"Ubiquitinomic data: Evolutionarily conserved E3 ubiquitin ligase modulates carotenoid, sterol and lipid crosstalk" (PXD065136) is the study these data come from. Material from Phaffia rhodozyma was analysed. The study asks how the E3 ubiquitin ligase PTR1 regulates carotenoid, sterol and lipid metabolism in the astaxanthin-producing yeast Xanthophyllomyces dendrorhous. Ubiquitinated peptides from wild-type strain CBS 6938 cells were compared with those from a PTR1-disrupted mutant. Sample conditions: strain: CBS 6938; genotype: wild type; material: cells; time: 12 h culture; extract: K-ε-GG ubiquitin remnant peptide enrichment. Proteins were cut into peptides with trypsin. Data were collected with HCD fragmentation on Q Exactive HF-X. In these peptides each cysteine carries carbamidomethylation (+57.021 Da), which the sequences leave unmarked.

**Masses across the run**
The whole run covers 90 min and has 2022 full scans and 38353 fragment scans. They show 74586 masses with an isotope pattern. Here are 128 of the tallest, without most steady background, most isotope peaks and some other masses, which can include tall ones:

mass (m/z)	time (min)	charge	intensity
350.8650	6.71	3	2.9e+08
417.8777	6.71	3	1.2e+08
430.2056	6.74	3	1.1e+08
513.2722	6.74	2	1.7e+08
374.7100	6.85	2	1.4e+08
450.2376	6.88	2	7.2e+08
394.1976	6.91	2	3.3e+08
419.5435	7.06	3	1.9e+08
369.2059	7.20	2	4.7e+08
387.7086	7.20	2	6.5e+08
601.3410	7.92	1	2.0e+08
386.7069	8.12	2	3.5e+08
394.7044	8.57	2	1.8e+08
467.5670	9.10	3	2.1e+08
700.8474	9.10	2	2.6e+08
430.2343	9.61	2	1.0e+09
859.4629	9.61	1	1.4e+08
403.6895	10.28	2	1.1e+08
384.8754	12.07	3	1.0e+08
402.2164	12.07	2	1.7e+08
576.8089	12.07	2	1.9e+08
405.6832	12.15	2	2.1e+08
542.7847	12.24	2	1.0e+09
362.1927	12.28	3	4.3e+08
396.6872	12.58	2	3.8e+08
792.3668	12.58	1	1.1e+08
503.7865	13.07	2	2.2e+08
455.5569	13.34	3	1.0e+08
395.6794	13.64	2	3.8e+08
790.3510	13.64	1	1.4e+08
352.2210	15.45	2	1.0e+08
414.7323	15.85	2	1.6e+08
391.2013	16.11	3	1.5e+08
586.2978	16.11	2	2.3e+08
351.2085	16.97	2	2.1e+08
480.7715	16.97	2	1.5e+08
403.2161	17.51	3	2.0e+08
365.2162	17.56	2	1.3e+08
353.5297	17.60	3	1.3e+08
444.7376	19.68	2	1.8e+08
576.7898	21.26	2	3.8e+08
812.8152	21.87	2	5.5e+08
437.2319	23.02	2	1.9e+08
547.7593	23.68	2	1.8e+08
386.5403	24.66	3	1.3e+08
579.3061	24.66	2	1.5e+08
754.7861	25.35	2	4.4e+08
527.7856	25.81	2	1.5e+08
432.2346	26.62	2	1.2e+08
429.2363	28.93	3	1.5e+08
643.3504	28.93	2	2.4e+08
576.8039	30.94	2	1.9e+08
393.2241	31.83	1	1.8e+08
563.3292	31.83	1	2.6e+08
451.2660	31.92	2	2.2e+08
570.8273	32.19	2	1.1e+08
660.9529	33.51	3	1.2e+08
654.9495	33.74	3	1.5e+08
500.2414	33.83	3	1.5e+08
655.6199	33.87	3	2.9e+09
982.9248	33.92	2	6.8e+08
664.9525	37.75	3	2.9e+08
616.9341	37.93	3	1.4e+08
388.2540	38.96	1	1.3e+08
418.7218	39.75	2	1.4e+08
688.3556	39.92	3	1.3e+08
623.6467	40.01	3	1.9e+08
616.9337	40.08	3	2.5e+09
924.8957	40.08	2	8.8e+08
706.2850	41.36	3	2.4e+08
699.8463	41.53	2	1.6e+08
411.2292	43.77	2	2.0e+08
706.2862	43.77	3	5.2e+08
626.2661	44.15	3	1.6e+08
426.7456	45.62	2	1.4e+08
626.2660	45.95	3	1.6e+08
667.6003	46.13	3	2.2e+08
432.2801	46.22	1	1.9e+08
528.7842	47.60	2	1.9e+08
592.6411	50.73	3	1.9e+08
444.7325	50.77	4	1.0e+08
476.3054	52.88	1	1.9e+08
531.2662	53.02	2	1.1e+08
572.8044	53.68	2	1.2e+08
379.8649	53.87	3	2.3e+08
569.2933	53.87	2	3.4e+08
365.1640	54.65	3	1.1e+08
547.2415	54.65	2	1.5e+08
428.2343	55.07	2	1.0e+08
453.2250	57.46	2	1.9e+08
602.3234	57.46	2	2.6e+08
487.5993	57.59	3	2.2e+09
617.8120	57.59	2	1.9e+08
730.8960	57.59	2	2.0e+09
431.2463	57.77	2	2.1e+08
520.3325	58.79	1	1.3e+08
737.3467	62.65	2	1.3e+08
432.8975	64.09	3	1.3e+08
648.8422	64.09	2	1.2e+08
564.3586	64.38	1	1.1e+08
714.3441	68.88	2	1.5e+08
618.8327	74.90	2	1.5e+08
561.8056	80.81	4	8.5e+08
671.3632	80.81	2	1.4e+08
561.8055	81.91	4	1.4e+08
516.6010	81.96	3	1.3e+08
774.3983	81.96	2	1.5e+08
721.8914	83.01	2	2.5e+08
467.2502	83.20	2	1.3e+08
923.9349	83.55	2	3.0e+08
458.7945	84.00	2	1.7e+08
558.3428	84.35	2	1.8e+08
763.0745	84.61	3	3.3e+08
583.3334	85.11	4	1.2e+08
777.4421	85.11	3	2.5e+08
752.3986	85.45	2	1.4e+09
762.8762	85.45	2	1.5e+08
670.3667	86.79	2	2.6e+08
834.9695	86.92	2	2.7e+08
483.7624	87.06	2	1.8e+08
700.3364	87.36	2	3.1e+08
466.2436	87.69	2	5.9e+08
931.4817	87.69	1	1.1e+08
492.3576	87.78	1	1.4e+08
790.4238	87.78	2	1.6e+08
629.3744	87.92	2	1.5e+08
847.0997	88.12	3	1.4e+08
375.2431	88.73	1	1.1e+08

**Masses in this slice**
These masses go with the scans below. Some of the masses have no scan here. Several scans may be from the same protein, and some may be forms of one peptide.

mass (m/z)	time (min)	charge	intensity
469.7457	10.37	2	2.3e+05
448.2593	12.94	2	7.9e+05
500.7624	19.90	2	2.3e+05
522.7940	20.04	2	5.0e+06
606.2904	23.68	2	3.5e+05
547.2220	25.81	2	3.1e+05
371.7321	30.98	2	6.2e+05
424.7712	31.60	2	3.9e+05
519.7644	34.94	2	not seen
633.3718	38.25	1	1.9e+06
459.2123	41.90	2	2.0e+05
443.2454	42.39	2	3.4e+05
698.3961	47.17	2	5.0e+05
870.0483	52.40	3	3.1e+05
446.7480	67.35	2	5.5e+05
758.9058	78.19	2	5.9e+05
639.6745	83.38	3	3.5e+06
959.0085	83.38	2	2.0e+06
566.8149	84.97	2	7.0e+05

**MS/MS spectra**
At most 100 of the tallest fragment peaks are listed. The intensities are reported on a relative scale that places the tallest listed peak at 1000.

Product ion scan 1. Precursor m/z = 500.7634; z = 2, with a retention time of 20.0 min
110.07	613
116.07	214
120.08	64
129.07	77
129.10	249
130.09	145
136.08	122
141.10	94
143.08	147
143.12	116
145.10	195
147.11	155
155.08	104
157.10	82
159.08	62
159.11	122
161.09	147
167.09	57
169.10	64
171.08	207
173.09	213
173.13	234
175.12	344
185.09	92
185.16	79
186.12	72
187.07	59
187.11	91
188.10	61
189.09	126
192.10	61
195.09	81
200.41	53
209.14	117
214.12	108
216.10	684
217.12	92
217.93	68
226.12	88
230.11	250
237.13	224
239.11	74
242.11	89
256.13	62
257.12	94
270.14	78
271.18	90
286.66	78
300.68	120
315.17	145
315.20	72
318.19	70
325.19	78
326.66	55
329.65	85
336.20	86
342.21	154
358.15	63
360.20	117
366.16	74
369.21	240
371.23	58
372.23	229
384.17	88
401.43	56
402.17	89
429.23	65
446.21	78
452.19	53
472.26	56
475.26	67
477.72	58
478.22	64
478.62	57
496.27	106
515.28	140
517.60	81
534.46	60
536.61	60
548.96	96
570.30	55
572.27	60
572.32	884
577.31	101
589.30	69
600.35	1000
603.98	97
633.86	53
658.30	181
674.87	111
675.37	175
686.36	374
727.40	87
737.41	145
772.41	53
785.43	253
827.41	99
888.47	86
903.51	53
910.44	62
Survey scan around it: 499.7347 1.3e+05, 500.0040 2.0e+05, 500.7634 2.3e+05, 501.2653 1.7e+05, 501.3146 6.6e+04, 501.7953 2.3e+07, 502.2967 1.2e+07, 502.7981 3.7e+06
Sequences that fit:
* TNVNPGSVGR [0.95]
From: Glia maturation factor beta (A0A0F7SMQ7, Phaffia rhodozyma)
Peak identities: 572.32: y6+, 216.10: b2+, 686.36: y7+, 175.12: y1+, 785.43: y8+, 315.17: b3+, 242.11: internal-PGS, 286.66: y6++, 475.26: y5+, 188.10: a2+

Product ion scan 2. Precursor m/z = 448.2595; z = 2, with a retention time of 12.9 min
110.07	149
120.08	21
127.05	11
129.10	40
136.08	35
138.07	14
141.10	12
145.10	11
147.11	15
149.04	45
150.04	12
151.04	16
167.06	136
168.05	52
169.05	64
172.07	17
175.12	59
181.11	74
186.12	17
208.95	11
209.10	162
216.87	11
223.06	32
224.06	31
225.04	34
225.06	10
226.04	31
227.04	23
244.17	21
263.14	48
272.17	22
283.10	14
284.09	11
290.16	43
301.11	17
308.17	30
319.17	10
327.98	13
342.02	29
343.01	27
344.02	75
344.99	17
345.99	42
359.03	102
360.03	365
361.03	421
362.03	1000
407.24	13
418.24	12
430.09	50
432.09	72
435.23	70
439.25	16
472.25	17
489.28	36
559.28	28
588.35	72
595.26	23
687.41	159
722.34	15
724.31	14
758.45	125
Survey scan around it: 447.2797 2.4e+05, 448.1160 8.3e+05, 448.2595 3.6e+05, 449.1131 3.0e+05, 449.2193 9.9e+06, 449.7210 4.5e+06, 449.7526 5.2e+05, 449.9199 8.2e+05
Sequences that fit:
* HAVVAVGSR [0.99]
From: D-xylose 1-dehydrogenase (NADP(+), D-xylono-1,5-lactone-forming) (A0A0F7SK39, Phaffia rhodozyma)
Peak identities: 209.10: b2+, 687.41: y7+, 110.07: H immonium, 758.45: y8+, 181.11: a2+, 588.35: y6+, 175.12: y1+, 290.16: b3-H2O+, 489.28: y5+, 308.17: b3+, 472.25: y5-NH3+, 439.25: parent-H2O++, 407.24: b4+, 418.24: y4+, 319.17: y3+

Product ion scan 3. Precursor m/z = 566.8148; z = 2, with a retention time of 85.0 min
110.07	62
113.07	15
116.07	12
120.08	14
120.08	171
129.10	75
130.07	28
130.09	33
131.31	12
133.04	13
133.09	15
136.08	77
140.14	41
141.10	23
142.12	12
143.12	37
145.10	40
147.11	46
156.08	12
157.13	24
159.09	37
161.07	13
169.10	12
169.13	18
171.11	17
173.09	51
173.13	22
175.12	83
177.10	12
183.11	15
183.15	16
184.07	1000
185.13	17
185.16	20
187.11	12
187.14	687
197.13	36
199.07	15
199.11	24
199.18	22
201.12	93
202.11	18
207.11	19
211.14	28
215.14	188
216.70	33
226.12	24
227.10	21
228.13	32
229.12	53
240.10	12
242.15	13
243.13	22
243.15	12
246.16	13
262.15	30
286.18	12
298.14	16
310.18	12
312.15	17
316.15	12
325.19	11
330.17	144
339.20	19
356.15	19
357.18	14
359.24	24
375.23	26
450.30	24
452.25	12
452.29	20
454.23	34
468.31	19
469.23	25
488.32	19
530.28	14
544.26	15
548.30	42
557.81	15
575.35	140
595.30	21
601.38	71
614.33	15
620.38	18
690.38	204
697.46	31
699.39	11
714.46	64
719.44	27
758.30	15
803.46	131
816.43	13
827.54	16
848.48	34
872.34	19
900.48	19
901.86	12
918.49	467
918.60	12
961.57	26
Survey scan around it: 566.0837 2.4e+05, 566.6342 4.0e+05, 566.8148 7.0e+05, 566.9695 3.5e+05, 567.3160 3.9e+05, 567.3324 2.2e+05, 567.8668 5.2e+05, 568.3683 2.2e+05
Sequences that fit:
* TLDIDSLISR [0.99]
From: Serine/threonine-protein phosphatase (A0A0F7SEQ1, Phaffia rhodozyma)
Peak identities: 187.14: a2+, 918.49: y8+, 690.38: y6+, 215.14: b2+, 330.17: b3+, 575.35: y5+, 803.46: y7+, 201.12: internal-SL, 175.12: y1+, 229.12: internal-LD, 197.13: b2-H2O+, 262.15: y2+, 375.23: y3+, 173.13: internal-SL-CO, 488.32: y4+, 900.48: y8-H2O+, 312.15: b3-H2O+, 298.14: internal-IDS-H2O, 557.81: parent-H2O++, 183.11: internal-SL-H2O, 316.15: internal-IDS

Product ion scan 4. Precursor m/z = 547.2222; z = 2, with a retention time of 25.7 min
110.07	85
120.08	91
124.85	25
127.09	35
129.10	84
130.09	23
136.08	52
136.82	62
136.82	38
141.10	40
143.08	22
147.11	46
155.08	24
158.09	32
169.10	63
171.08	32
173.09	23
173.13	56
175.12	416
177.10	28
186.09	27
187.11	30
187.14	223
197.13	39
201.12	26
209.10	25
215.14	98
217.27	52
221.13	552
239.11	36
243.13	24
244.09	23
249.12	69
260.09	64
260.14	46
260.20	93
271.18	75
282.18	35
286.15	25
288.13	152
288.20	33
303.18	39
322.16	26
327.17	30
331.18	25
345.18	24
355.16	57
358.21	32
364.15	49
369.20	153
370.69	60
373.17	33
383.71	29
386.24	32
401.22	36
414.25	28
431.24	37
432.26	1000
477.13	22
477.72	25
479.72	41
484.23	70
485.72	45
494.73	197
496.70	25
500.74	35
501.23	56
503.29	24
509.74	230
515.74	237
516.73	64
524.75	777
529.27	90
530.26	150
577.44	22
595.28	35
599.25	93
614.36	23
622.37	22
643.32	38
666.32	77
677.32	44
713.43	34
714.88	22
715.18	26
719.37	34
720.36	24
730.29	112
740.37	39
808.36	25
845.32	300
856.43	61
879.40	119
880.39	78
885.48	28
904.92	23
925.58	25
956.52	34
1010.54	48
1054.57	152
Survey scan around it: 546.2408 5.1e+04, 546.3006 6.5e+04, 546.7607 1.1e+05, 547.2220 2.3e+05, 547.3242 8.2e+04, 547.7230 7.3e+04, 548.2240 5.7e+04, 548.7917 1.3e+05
Sequences that fit:
* TFDMDDGHR [0.99]
From: D-xylose 1-dehydrogenase (NADP(+), D-xylono-1,5-lactone-forming) (A0A0F7SK39, Phaffia rhodozyma)
Peak identities: 221.13: a2+, 175.12: y1+, 845.32: y7+, 369.20: y3+, 730.29: y6+, 599.25: y5+, 120.08: F immonium, 110.07: H immonium, 484.23: y4+, 249.12: b2+, 364.15: b3+, 158.09: y1-NH3+, 496.70: y8++, 477.13: internal-DMDD

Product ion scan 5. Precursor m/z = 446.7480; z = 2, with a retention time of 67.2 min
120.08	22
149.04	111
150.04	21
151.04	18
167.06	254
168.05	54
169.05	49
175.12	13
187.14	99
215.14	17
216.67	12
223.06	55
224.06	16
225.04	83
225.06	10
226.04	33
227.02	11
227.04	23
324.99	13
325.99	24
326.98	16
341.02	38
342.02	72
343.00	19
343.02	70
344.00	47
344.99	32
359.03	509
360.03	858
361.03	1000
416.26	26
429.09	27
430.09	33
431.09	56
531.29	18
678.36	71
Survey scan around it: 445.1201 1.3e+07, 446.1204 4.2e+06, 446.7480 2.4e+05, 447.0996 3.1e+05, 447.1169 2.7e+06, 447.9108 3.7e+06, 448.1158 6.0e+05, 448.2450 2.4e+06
Sequences that fit:
* TLFDLQR [0.90]
From: DASH complex subunit DUO1 (A0A0F7SL57, Phaffia rhodozyma)
Peak identities: 187.14: a2+, 678.36: y5+, 416.26: y3+, 120.08: F immonium, 531.29: y4+, 215.14: b2+, 175.12: y1+

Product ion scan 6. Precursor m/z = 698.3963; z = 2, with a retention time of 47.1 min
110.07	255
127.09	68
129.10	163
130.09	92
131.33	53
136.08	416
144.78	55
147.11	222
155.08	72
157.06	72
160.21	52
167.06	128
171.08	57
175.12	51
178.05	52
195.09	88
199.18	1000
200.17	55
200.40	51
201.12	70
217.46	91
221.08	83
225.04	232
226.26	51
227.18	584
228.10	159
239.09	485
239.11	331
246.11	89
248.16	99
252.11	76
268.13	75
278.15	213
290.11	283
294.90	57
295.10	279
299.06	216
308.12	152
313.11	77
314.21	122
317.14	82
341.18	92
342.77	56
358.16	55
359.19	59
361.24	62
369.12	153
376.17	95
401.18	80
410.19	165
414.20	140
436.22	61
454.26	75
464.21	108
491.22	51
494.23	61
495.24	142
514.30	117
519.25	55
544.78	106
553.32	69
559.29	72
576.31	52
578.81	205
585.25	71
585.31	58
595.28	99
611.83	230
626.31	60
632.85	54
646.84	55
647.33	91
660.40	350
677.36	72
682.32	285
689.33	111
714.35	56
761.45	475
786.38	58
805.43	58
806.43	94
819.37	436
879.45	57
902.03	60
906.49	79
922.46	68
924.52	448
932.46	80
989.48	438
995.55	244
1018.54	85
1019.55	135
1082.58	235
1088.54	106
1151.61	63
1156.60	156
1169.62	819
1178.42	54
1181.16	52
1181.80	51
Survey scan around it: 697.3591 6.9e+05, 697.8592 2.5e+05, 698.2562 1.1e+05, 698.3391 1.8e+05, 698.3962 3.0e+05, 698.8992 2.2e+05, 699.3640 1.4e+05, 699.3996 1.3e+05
Sequences that fit:
* LLSSAYTGK(+114.04)ITK [0.99]
From: Serine/threonine-protein phosphatase (A0A0F7SEQ1, Phaffia rhodozyma)
Peak identities: 199.18: a2+, 1169.62: y10+, 227.18: b2+, 761.45: y6+, 924.52: y7+, 136.08: Y immonium, 660.40: y5+, 995.55: y8+, 1082.58: y9+, 147.11: y1+, 129.10: y1-H2O+, 228.10: internal-SSA-H2O, 314.21: b3+, 514.30: internal-TGK(+114.04)I, 248.16: y2+, 130.09: y1-NH3+, 246.11: internal-SSA, 454.26: b5-H2O+, 1151.61: y10-H2O+, 361.24: y3+, 359.19: internal-LSSA, 585.31: y10++, 632.85: y11-H2O++, 576.31: y10-H2O++

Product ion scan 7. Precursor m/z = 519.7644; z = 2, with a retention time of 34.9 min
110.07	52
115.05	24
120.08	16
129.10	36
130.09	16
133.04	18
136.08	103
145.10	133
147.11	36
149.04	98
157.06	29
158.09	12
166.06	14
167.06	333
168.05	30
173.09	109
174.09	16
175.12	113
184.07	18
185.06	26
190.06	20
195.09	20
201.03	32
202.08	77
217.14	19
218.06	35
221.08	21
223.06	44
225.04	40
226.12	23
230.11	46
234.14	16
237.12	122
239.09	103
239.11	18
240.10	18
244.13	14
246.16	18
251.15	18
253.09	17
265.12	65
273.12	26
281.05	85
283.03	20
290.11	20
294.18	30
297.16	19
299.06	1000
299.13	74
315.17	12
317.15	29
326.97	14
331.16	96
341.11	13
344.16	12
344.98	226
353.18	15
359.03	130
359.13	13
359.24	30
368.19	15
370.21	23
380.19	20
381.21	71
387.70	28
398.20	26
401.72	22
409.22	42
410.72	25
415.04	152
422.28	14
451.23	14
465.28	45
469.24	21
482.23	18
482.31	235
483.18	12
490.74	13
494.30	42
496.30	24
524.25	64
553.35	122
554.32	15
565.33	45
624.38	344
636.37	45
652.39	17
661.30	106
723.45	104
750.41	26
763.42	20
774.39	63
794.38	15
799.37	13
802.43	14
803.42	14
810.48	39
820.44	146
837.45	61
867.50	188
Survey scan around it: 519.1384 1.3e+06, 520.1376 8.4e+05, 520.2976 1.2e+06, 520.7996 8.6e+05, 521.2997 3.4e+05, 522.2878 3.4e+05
Sequences that fit:
* SNSNAAISFK [0.90]
From: Glia maturation factor beta (A0A0F7SMQ7, Phaffia rhodozyma)
Peak identities: 202.08: b2+, 381.21: y3+, 837.45: y8+, 565.33: y5+, 636.37: y6+, 494.30: y4+, 147.11: y1+, 129.10: y1-H2O+, 294.18: y2+, 750.41: y7+, 185.06: b2-NH3+, 184.07: b2-H2O+, 130.09: y1-NH3+, 120.08: F immonium, 174.09: a2+
Another precursor seems to contribute: TAGSVAAPPLR/2 at m/z 520.30, with 173.09: b2+, 175.12: y1+, 230.11: b3+, 317.15: b4+, 482.31: y4+, 624.38: y6+, 723.45: y7+, 810.48: y8+, 867.50: y9+

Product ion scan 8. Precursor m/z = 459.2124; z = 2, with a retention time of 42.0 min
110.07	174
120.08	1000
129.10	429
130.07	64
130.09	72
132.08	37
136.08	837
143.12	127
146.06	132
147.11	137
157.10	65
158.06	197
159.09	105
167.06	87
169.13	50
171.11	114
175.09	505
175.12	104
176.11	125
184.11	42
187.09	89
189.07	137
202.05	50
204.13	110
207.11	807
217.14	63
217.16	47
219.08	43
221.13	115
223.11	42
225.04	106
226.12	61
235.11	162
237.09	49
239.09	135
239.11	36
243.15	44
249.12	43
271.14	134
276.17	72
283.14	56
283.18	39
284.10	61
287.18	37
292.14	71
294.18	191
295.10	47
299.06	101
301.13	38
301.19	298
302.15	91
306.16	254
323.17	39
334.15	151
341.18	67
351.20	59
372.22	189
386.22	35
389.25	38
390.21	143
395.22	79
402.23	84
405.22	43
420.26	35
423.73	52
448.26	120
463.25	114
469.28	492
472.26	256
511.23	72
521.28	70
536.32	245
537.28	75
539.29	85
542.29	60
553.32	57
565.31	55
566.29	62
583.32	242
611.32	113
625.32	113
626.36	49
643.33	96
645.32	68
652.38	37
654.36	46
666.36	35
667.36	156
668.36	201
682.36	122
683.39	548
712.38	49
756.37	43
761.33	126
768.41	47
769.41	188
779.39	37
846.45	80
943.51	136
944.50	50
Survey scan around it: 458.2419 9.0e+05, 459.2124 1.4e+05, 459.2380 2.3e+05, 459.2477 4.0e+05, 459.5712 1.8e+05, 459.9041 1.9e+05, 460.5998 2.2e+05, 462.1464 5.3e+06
Sequences that fit:
* GVSYCFGK [0.99]
From: Serine/threonine-protein phosphatase (A0A0F7SEQ1, Phaffia rhodozyma)
Peak identities: 120.08: F immonium, 136.08: Y immonium, 129.10: a2+, 147.11: y1+, 761.33: y6+, 204.13: y2+, 511.23: y4+, 130.09: y1-NH3+, 157.10: b2+, 226.12: b3-H2O+, 351.20: y3+
Another precursor seems to contribute: MGIMPGHIHTPGK/3 at m/z 459.24, with 189.07: b2+, 301.19: y3+, 302.15: b3+, 402.23: y4+, 539.29: y5+, 652.38: y6+, 846.45: y8+, 943.51: y9+

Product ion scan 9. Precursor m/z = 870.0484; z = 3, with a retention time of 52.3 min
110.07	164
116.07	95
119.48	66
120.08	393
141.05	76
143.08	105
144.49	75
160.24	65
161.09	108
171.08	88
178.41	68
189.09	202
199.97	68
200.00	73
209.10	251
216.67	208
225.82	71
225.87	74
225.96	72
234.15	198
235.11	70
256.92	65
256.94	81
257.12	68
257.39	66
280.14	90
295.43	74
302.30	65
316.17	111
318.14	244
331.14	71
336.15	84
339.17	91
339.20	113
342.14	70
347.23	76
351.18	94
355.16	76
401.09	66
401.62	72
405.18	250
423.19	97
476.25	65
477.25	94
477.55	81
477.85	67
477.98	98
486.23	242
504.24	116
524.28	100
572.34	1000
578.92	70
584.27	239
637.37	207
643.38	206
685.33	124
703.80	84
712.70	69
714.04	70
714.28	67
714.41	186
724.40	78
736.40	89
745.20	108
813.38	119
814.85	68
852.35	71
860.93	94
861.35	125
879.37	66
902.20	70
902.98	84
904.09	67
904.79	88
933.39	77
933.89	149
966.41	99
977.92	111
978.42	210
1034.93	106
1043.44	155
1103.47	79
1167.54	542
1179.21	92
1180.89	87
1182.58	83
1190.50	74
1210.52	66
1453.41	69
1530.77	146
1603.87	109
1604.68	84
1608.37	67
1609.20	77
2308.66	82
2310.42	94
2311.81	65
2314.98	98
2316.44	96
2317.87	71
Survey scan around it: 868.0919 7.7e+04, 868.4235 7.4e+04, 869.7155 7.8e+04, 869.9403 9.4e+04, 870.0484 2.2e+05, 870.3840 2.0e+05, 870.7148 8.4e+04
Sequences that fit:
* STFSVMAQQDESEPEQGAAQHDSK via the M+1 peak [0.90]
From: Predicted translation factor, contains W2 domain (A0A0F7SMU5, Phaffia rhodozyma)
Peak identities: 1167.54: y11+, 120.08: F immonium, 405.18: b4-H2O+, 318.14: b3-H2O+, 486.23: y4+, 584.27: y11++, 978.42: y18++ M+1, 189.09: b2+, 234.15: y2+, 110.07: H immonium, 1043.44: y19++, 933.89: y17-NH3++, 685.33: y6+, 813.38: y8+, 504.24: b5-H2O+, 977.92: y18++, 161.09: a2+, 1034.93: y19-NH3++, 423.19: b4+, 171.08: b2-H2O+, 336.15: b3+, 933.39: y17-H2O++, 355.16: internal-PEQ, 331.14: internal-MAQ, 235.11: y4-NH3++, 257.12: internal-QGA

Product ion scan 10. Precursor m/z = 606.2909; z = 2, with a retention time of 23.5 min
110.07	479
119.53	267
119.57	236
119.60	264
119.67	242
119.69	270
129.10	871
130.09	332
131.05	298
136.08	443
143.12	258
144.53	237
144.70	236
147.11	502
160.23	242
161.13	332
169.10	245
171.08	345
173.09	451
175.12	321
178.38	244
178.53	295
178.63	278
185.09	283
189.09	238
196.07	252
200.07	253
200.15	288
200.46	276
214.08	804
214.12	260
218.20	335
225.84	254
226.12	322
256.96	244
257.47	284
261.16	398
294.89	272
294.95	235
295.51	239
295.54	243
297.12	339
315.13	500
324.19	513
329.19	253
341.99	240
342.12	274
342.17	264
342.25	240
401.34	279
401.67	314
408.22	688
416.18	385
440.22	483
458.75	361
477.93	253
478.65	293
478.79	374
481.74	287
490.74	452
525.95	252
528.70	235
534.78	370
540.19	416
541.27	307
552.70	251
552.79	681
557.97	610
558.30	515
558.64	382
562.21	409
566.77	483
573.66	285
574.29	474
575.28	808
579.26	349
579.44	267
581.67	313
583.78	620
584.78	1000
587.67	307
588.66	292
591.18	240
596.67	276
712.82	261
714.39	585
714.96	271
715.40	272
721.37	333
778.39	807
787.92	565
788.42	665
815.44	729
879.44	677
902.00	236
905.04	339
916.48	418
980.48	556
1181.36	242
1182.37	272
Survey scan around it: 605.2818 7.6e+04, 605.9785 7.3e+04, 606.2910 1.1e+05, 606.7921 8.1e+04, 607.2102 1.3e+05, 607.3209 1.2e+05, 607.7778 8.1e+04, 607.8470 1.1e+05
Sequences that fit: no reliable match

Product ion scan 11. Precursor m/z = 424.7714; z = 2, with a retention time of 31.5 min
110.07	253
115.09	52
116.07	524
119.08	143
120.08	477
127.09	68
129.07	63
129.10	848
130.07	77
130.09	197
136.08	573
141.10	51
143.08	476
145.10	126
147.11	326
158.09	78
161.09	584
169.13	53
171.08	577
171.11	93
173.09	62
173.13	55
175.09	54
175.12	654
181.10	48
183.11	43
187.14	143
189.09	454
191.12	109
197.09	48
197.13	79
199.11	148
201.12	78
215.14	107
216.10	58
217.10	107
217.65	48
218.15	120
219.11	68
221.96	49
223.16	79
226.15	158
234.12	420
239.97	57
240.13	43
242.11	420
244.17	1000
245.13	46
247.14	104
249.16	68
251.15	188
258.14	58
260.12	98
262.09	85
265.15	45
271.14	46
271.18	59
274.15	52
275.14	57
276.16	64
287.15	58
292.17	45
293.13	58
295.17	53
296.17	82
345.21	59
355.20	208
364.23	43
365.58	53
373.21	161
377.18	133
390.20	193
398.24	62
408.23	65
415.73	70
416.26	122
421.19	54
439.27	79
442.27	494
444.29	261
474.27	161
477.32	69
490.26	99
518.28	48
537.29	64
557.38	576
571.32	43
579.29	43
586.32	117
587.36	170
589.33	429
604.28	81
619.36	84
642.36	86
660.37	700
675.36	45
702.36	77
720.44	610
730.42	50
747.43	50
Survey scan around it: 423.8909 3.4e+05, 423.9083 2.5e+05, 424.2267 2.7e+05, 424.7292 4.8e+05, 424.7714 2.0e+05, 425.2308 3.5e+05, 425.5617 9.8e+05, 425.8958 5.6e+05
Sequences that fit:
* KYIGVLR [0.98]
From: U6 snRNA-associated Sm-like protein LSm1 (LSM1, A0A0F7SF01, Phaffia rhodozyma)
Peak identities: 175.12: y1+, 720.44: y6+, 557.38: y5+, 136.08: Y immonium, 444.29: y4+, 416.26: parent-NH3++, 158.09: y1-NH3+, 271.18: y2-NH3+, 275.14: b2-NH3+, 274.15: b2-H2O+, 292.17: b2+
Another precursor seems to contribute: STAFPTPK/2 at m/z 424.73, with 147.11: y1+, 189.09: b2+, 244.17: y2+, 260.12: b3+, 345.21: y3+, 442.27: y4+, 589.33: y5+, 660.37: y6+

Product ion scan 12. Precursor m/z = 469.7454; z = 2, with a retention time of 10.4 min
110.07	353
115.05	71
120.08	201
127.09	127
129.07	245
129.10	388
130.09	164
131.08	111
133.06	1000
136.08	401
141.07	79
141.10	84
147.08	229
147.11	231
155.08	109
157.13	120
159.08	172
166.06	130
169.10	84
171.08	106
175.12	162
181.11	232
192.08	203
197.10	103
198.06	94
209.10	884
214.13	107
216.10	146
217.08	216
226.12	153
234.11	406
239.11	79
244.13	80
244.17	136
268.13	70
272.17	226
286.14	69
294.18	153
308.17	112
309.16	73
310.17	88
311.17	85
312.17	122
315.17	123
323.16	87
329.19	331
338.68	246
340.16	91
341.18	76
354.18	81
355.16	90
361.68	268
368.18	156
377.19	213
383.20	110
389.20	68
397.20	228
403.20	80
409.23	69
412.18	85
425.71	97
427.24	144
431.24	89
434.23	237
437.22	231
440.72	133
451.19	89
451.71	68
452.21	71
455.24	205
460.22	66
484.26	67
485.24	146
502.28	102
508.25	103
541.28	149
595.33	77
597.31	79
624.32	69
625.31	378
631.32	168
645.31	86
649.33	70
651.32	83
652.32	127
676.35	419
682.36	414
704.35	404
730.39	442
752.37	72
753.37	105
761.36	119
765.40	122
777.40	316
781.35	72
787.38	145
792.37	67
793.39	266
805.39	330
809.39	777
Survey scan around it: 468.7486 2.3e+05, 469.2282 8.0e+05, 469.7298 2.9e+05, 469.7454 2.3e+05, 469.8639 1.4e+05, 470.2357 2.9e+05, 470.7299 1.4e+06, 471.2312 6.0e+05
Sequences that fit:
* AHVEAHFK [0.99]
From: Predicted translation factor, contains W2 domain (A0A0F7SMU5, Phaffia rhodozyma)
Peak identities: 209.10: b2+, 730.39: y6+, 129.10: y1-H2O+, 110.07: H immonium, 434.23: y7++, 181.11: a2+, 147.11: y1+, 437.22: b4+, 120.08: F immonium, 631.32: y5+, 130.09: y1-NH3+, 294.18: y2+, 308.17: b3+, 508.25: b5+, 502.28: y4+, 425.71: y7-NH3++, 431.24: y3+, 323.16: b6++, 645.31: b6+, 792.37: b7+

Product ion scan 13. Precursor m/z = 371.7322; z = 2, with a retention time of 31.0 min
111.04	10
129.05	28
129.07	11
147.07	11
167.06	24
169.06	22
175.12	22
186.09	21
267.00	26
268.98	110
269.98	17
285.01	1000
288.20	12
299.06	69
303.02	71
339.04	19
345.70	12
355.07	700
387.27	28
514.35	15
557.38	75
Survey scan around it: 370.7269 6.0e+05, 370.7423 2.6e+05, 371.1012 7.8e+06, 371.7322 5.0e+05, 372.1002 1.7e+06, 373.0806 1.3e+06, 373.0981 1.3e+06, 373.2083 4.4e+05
Sequences that fit:
* GQGIVLR [0.60]
* QGLGLVR [0.30]
From: C-3 sterol dehydrogenase/3-beta-hydroxysteroid dehydrogenase and related dehydrogenases (A0A0F7SQ32, Phaffia rhodozyma), if the peptide is right
Peak identities for the leading candidate: 557.38: y5+, 387.27: y3+, 169.06: b2-NH3+, 175.12: y1+, 186.09: b2+, 288.20: y2+

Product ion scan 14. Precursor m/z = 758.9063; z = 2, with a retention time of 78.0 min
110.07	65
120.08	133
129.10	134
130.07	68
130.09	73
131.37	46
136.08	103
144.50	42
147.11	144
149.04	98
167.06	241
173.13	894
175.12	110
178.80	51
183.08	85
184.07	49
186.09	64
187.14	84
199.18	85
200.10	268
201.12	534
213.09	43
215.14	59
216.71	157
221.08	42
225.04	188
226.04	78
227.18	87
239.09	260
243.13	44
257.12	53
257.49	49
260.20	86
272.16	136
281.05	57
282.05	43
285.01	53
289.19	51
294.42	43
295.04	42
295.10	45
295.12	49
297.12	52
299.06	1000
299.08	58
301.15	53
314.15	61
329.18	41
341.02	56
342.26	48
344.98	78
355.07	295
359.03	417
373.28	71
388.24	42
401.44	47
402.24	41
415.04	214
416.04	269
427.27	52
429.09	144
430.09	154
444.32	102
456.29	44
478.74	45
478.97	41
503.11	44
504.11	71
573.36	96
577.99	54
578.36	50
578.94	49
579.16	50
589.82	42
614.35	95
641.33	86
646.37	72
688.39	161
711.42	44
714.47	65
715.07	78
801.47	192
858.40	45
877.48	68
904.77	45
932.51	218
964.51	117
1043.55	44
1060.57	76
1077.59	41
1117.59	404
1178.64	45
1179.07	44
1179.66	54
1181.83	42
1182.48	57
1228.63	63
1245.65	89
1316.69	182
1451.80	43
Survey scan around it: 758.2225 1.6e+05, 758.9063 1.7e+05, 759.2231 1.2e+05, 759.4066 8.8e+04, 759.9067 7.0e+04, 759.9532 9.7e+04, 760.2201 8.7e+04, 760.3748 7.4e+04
Sequences that fit:
* TVAQGQMLDEALIK [0.99]
From: Adenylate kinase (A0A0F7STK4, Phaffia rhodozyma)
Peak identities: 173.13: a2+, 201.12: b2+, 1117.59: y10+, 932.51: y8+, 801.47: y7+, 1316.69: y12+, 688.39: y6+, 147.11: y1+, 272.16: b3+, 129.10: y1-H2O+, 444.32: y4+, 573.36: y5+, 1245.65: y11+, 260.20: y2+, 1060.57: y9+, 130.09: y1-NH3+, 373.28: y3+, 1228.63: y11-NH3+, 314.15: internal-QGQ, 257.12: internal-AQG, 1043.55: y9-NH3+

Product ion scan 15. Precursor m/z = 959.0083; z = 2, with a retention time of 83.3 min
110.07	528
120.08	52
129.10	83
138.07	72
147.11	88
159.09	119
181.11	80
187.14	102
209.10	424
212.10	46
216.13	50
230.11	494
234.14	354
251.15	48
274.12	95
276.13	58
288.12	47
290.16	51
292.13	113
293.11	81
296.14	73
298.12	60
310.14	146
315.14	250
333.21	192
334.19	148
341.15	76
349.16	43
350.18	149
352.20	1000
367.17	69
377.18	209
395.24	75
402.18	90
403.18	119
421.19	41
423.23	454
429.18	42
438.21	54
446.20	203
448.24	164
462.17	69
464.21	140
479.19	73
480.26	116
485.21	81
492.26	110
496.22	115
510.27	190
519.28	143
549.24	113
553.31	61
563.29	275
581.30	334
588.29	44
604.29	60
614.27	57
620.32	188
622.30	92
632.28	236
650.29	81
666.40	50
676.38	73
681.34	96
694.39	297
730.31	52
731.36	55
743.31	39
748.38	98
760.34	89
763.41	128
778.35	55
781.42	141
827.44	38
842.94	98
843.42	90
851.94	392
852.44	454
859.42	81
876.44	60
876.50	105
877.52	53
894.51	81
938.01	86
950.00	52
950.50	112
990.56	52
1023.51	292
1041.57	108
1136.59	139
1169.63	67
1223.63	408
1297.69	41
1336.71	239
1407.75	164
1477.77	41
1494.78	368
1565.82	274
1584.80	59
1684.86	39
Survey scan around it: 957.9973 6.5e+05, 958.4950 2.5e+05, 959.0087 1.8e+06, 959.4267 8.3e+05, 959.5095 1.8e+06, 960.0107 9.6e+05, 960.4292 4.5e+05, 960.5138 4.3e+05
Sequences that fit:
* TLHASALSLFQQTADVSK [0.99]
From: Glia maturation factor beta (A0A0F7SMQ7, Phaffia rhodozyma)
Peak identities: 352.20: b3+, 110.07: H immonium, 230.11: internal-QT, 423.23: b4+, 852.44: y16++ M+1, 209.10: internal-HA, 1223.63: y11+, 851.94: y16++, 1494.78: y14+, 234.14: y2+, 581.30: b6+, 694.39: b7+, 1023.51: y9+, 563.29: b6-H2O+, 1565.82: y15+, 1336.71: y12+, 333.21: y3+, 510.27: b5+, 620.32: y6+, 1407.75: y13+, 448.24: y4+, 334.19: b3-H2O+, 519.28: y5+, 781.42: b8+, 1136.59: y10+, 763.41: b8-H2O+, 950.50: parent-NH3++, 492.26: b5-H2O+, 1041.57: b10+, 876.50: b9-H2O+, 187.14: a2+, 842.94: y16-H2O++, 748.38: y7+, 843.42: y16-NH3++, 147.11: y1+, 129.10: y1-H2O+, 859.42: y8-NH3+, 894.51: b9+, 181.11: internal-HA-CO, 395.24: a4+, 676.38: b7-H2O+, 296.14: internal-HAS, 367.17: internal-HASA, 1169.63: b11+, 553.31: a6+, 876.44: y8+, 1584.80: b15+, 276.13: internal-FQ, 731.36: y7-NH3+, 120.08: F immonium, 950.00: parent-H2O++, 216.13: y2-H2O+, 666.40: a7+, 251.15: internal-LH, 288.12: internal-TAD, 212.10: internal-QT-H2O, 1297.69: b12+, 1684.86: y16-H2O+

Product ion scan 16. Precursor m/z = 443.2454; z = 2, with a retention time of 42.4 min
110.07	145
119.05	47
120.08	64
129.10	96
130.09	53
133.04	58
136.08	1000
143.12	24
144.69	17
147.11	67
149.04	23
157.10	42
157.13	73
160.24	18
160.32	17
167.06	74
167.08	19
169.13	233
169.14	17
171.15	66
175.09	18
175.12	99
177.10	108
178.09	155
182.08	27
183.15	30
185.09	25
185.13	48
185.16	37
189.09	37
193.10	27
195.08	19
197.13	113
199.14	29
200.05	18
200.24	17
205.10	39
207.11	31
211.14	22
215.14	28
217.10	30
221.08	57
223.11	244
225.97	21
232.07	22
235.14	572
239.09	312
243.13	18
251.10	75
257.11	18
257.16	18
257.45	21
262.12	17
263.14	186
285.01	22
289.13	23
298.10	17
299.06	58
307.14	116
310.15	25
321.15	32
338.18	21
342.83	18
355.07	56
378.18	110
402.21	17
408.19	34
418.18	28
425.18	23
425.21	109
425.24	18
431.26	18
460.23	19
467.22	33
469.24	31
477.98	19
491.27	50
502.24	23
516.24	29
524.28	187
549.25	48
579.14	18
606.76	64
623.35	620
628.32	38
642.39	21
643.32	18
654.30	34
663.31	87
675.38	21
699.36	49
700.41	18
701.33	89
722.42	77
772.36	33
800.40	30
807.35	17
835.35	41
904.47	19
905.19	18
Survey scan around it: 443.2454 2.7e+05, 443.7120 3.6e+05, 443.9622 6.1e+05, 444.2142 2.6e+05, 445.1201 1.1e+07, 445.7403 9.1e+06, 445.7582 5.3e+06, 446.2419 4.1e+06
Sequences that fit:
* YVVVSYR [0.99]
From: Glia maturation factor beta (A0A0F7SMQ7, Phaffia rhodozyma)
Peak identities: 136.08: Y immonium, 623.35: y5+, 235.14: a2+, 223.11: internal-SY-CO, 524.28: y4+, 263.14: b2+, 425.21: y3+, 175.12: y1+, 722.42: y6+, 251.10: internal-SY, 171.15: internal-VV-CO, 408.19: y3-NH3+, 321.15: y2-NH3+, 199.14: internal-VV, 338.18: y2+

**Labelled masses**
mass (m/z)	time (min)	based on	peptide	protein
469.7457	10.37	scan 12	AHVEAHFK	Predicted translation factor, contains W2 domain (A0A0F7SMU5)
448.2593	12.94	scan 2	HAVVAVGSR	D-xylose 1-dehydrogenase (NADP(+), D-xylono-1,5-lactone-forming) (A0A0F7SK39)
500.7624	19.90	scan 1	TNVNPGSVGR	Glia maturation factor beta (A0A0F7SMQ7)
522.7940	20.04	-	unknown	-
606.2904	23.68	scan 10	unknown	-
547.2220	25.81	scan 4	TFDMDDGHR	D-xylose 1-dehydrogenase (NADP(+), D-xylono-1,5-lactone-forming) (A0A0F7SK39)
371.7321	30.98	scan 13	GQGIVLR (uncertain)	C-3 sterol dehydrogenase/3-beta-hydroxysteroid dehydrogenase and related dehydrogenases (A0A0F7SQ32), if the peptide is right
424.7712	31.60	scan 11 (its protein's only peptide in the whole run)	KYIGVLR	LSM1 (rests on one peptide)
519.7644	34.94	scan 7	SNSNAAISFK	Glia maturation factor beta (A0A0F7SMQ7)
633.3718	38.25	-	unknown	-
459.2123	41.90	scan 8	GVSYCFGK	Serine/threonine-protein phosphatase (A0A0F7SEQ1)
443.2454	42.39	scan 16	YVVVSYR	Glia maturation factor beta (A0A0F7SMQ7)
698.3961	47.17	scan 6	LLSSAYTGK(+114.04)ITK	Serine/threonine-protein phosphatase (A0A0F7SEQ1)
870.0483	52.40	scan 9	STFSVMAQQDESEPEQGAAQHDSK via the M+1 peak	Predicted translation factor, contains W2 domain (A0A0F7SMU5)
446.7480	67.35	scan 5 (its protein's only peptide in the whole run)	TLFDLQR	DASH complex subunit DUO1 (A0A0F7SL57) (rests on one peptide)
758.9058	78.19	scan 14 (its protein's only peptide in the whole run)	TVAQGQMLDEALIK	Adenylate kinase (A0A0F7STK4) (rests on one peptide)
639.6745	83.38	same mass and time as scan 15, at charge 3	TLHASALSLFQQTADVSK	Glia maturation factor beta (A0A0F7SMQ7)
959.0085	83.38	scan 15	TLHASALSLFQQTADVSK	Glia maturation factor beta (A0A0F7SMQ7)
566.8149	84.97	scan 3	TLDIDSLISR	Serine/threonine-protein phosphatase (A0A0F7SEQ1)

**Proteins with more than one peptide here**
- Scans 1, 7, 15 and 16: 4 peptides of Glia maturation factor beta (A0A0F7SMQ7, Phaffia rhodozyma). These scans cover residues 262-271, 1060-1069, 1103-1109 and 1137-1154 of its 1176 residues.
- Scans 2 and 4: 2 peptides of D-xylose 1-dehydrogenase (NADP(+), D-xylono-1,5-lactone-forming) (A0A0F7SK39, Phaffia rhodozyma). These scans cover residues 41-49 and 174-182 of its 360 residues.
- Scans 3, 6 and 8: 3 peptides of Serine/threonine-protein phosphatase (A0A0F7SEQ1, Phaffia rhodozyma). These scans cover residues 174-195 and 391-398 of its 500 residues.
- Scans 9 and 12: 2 peptides of Predicted translation factor, contains W2 domain (A0A0F7SMU5, Phaffia rhodozyma). These scans cover residues 106-129 and 254-261 of its 441 residues.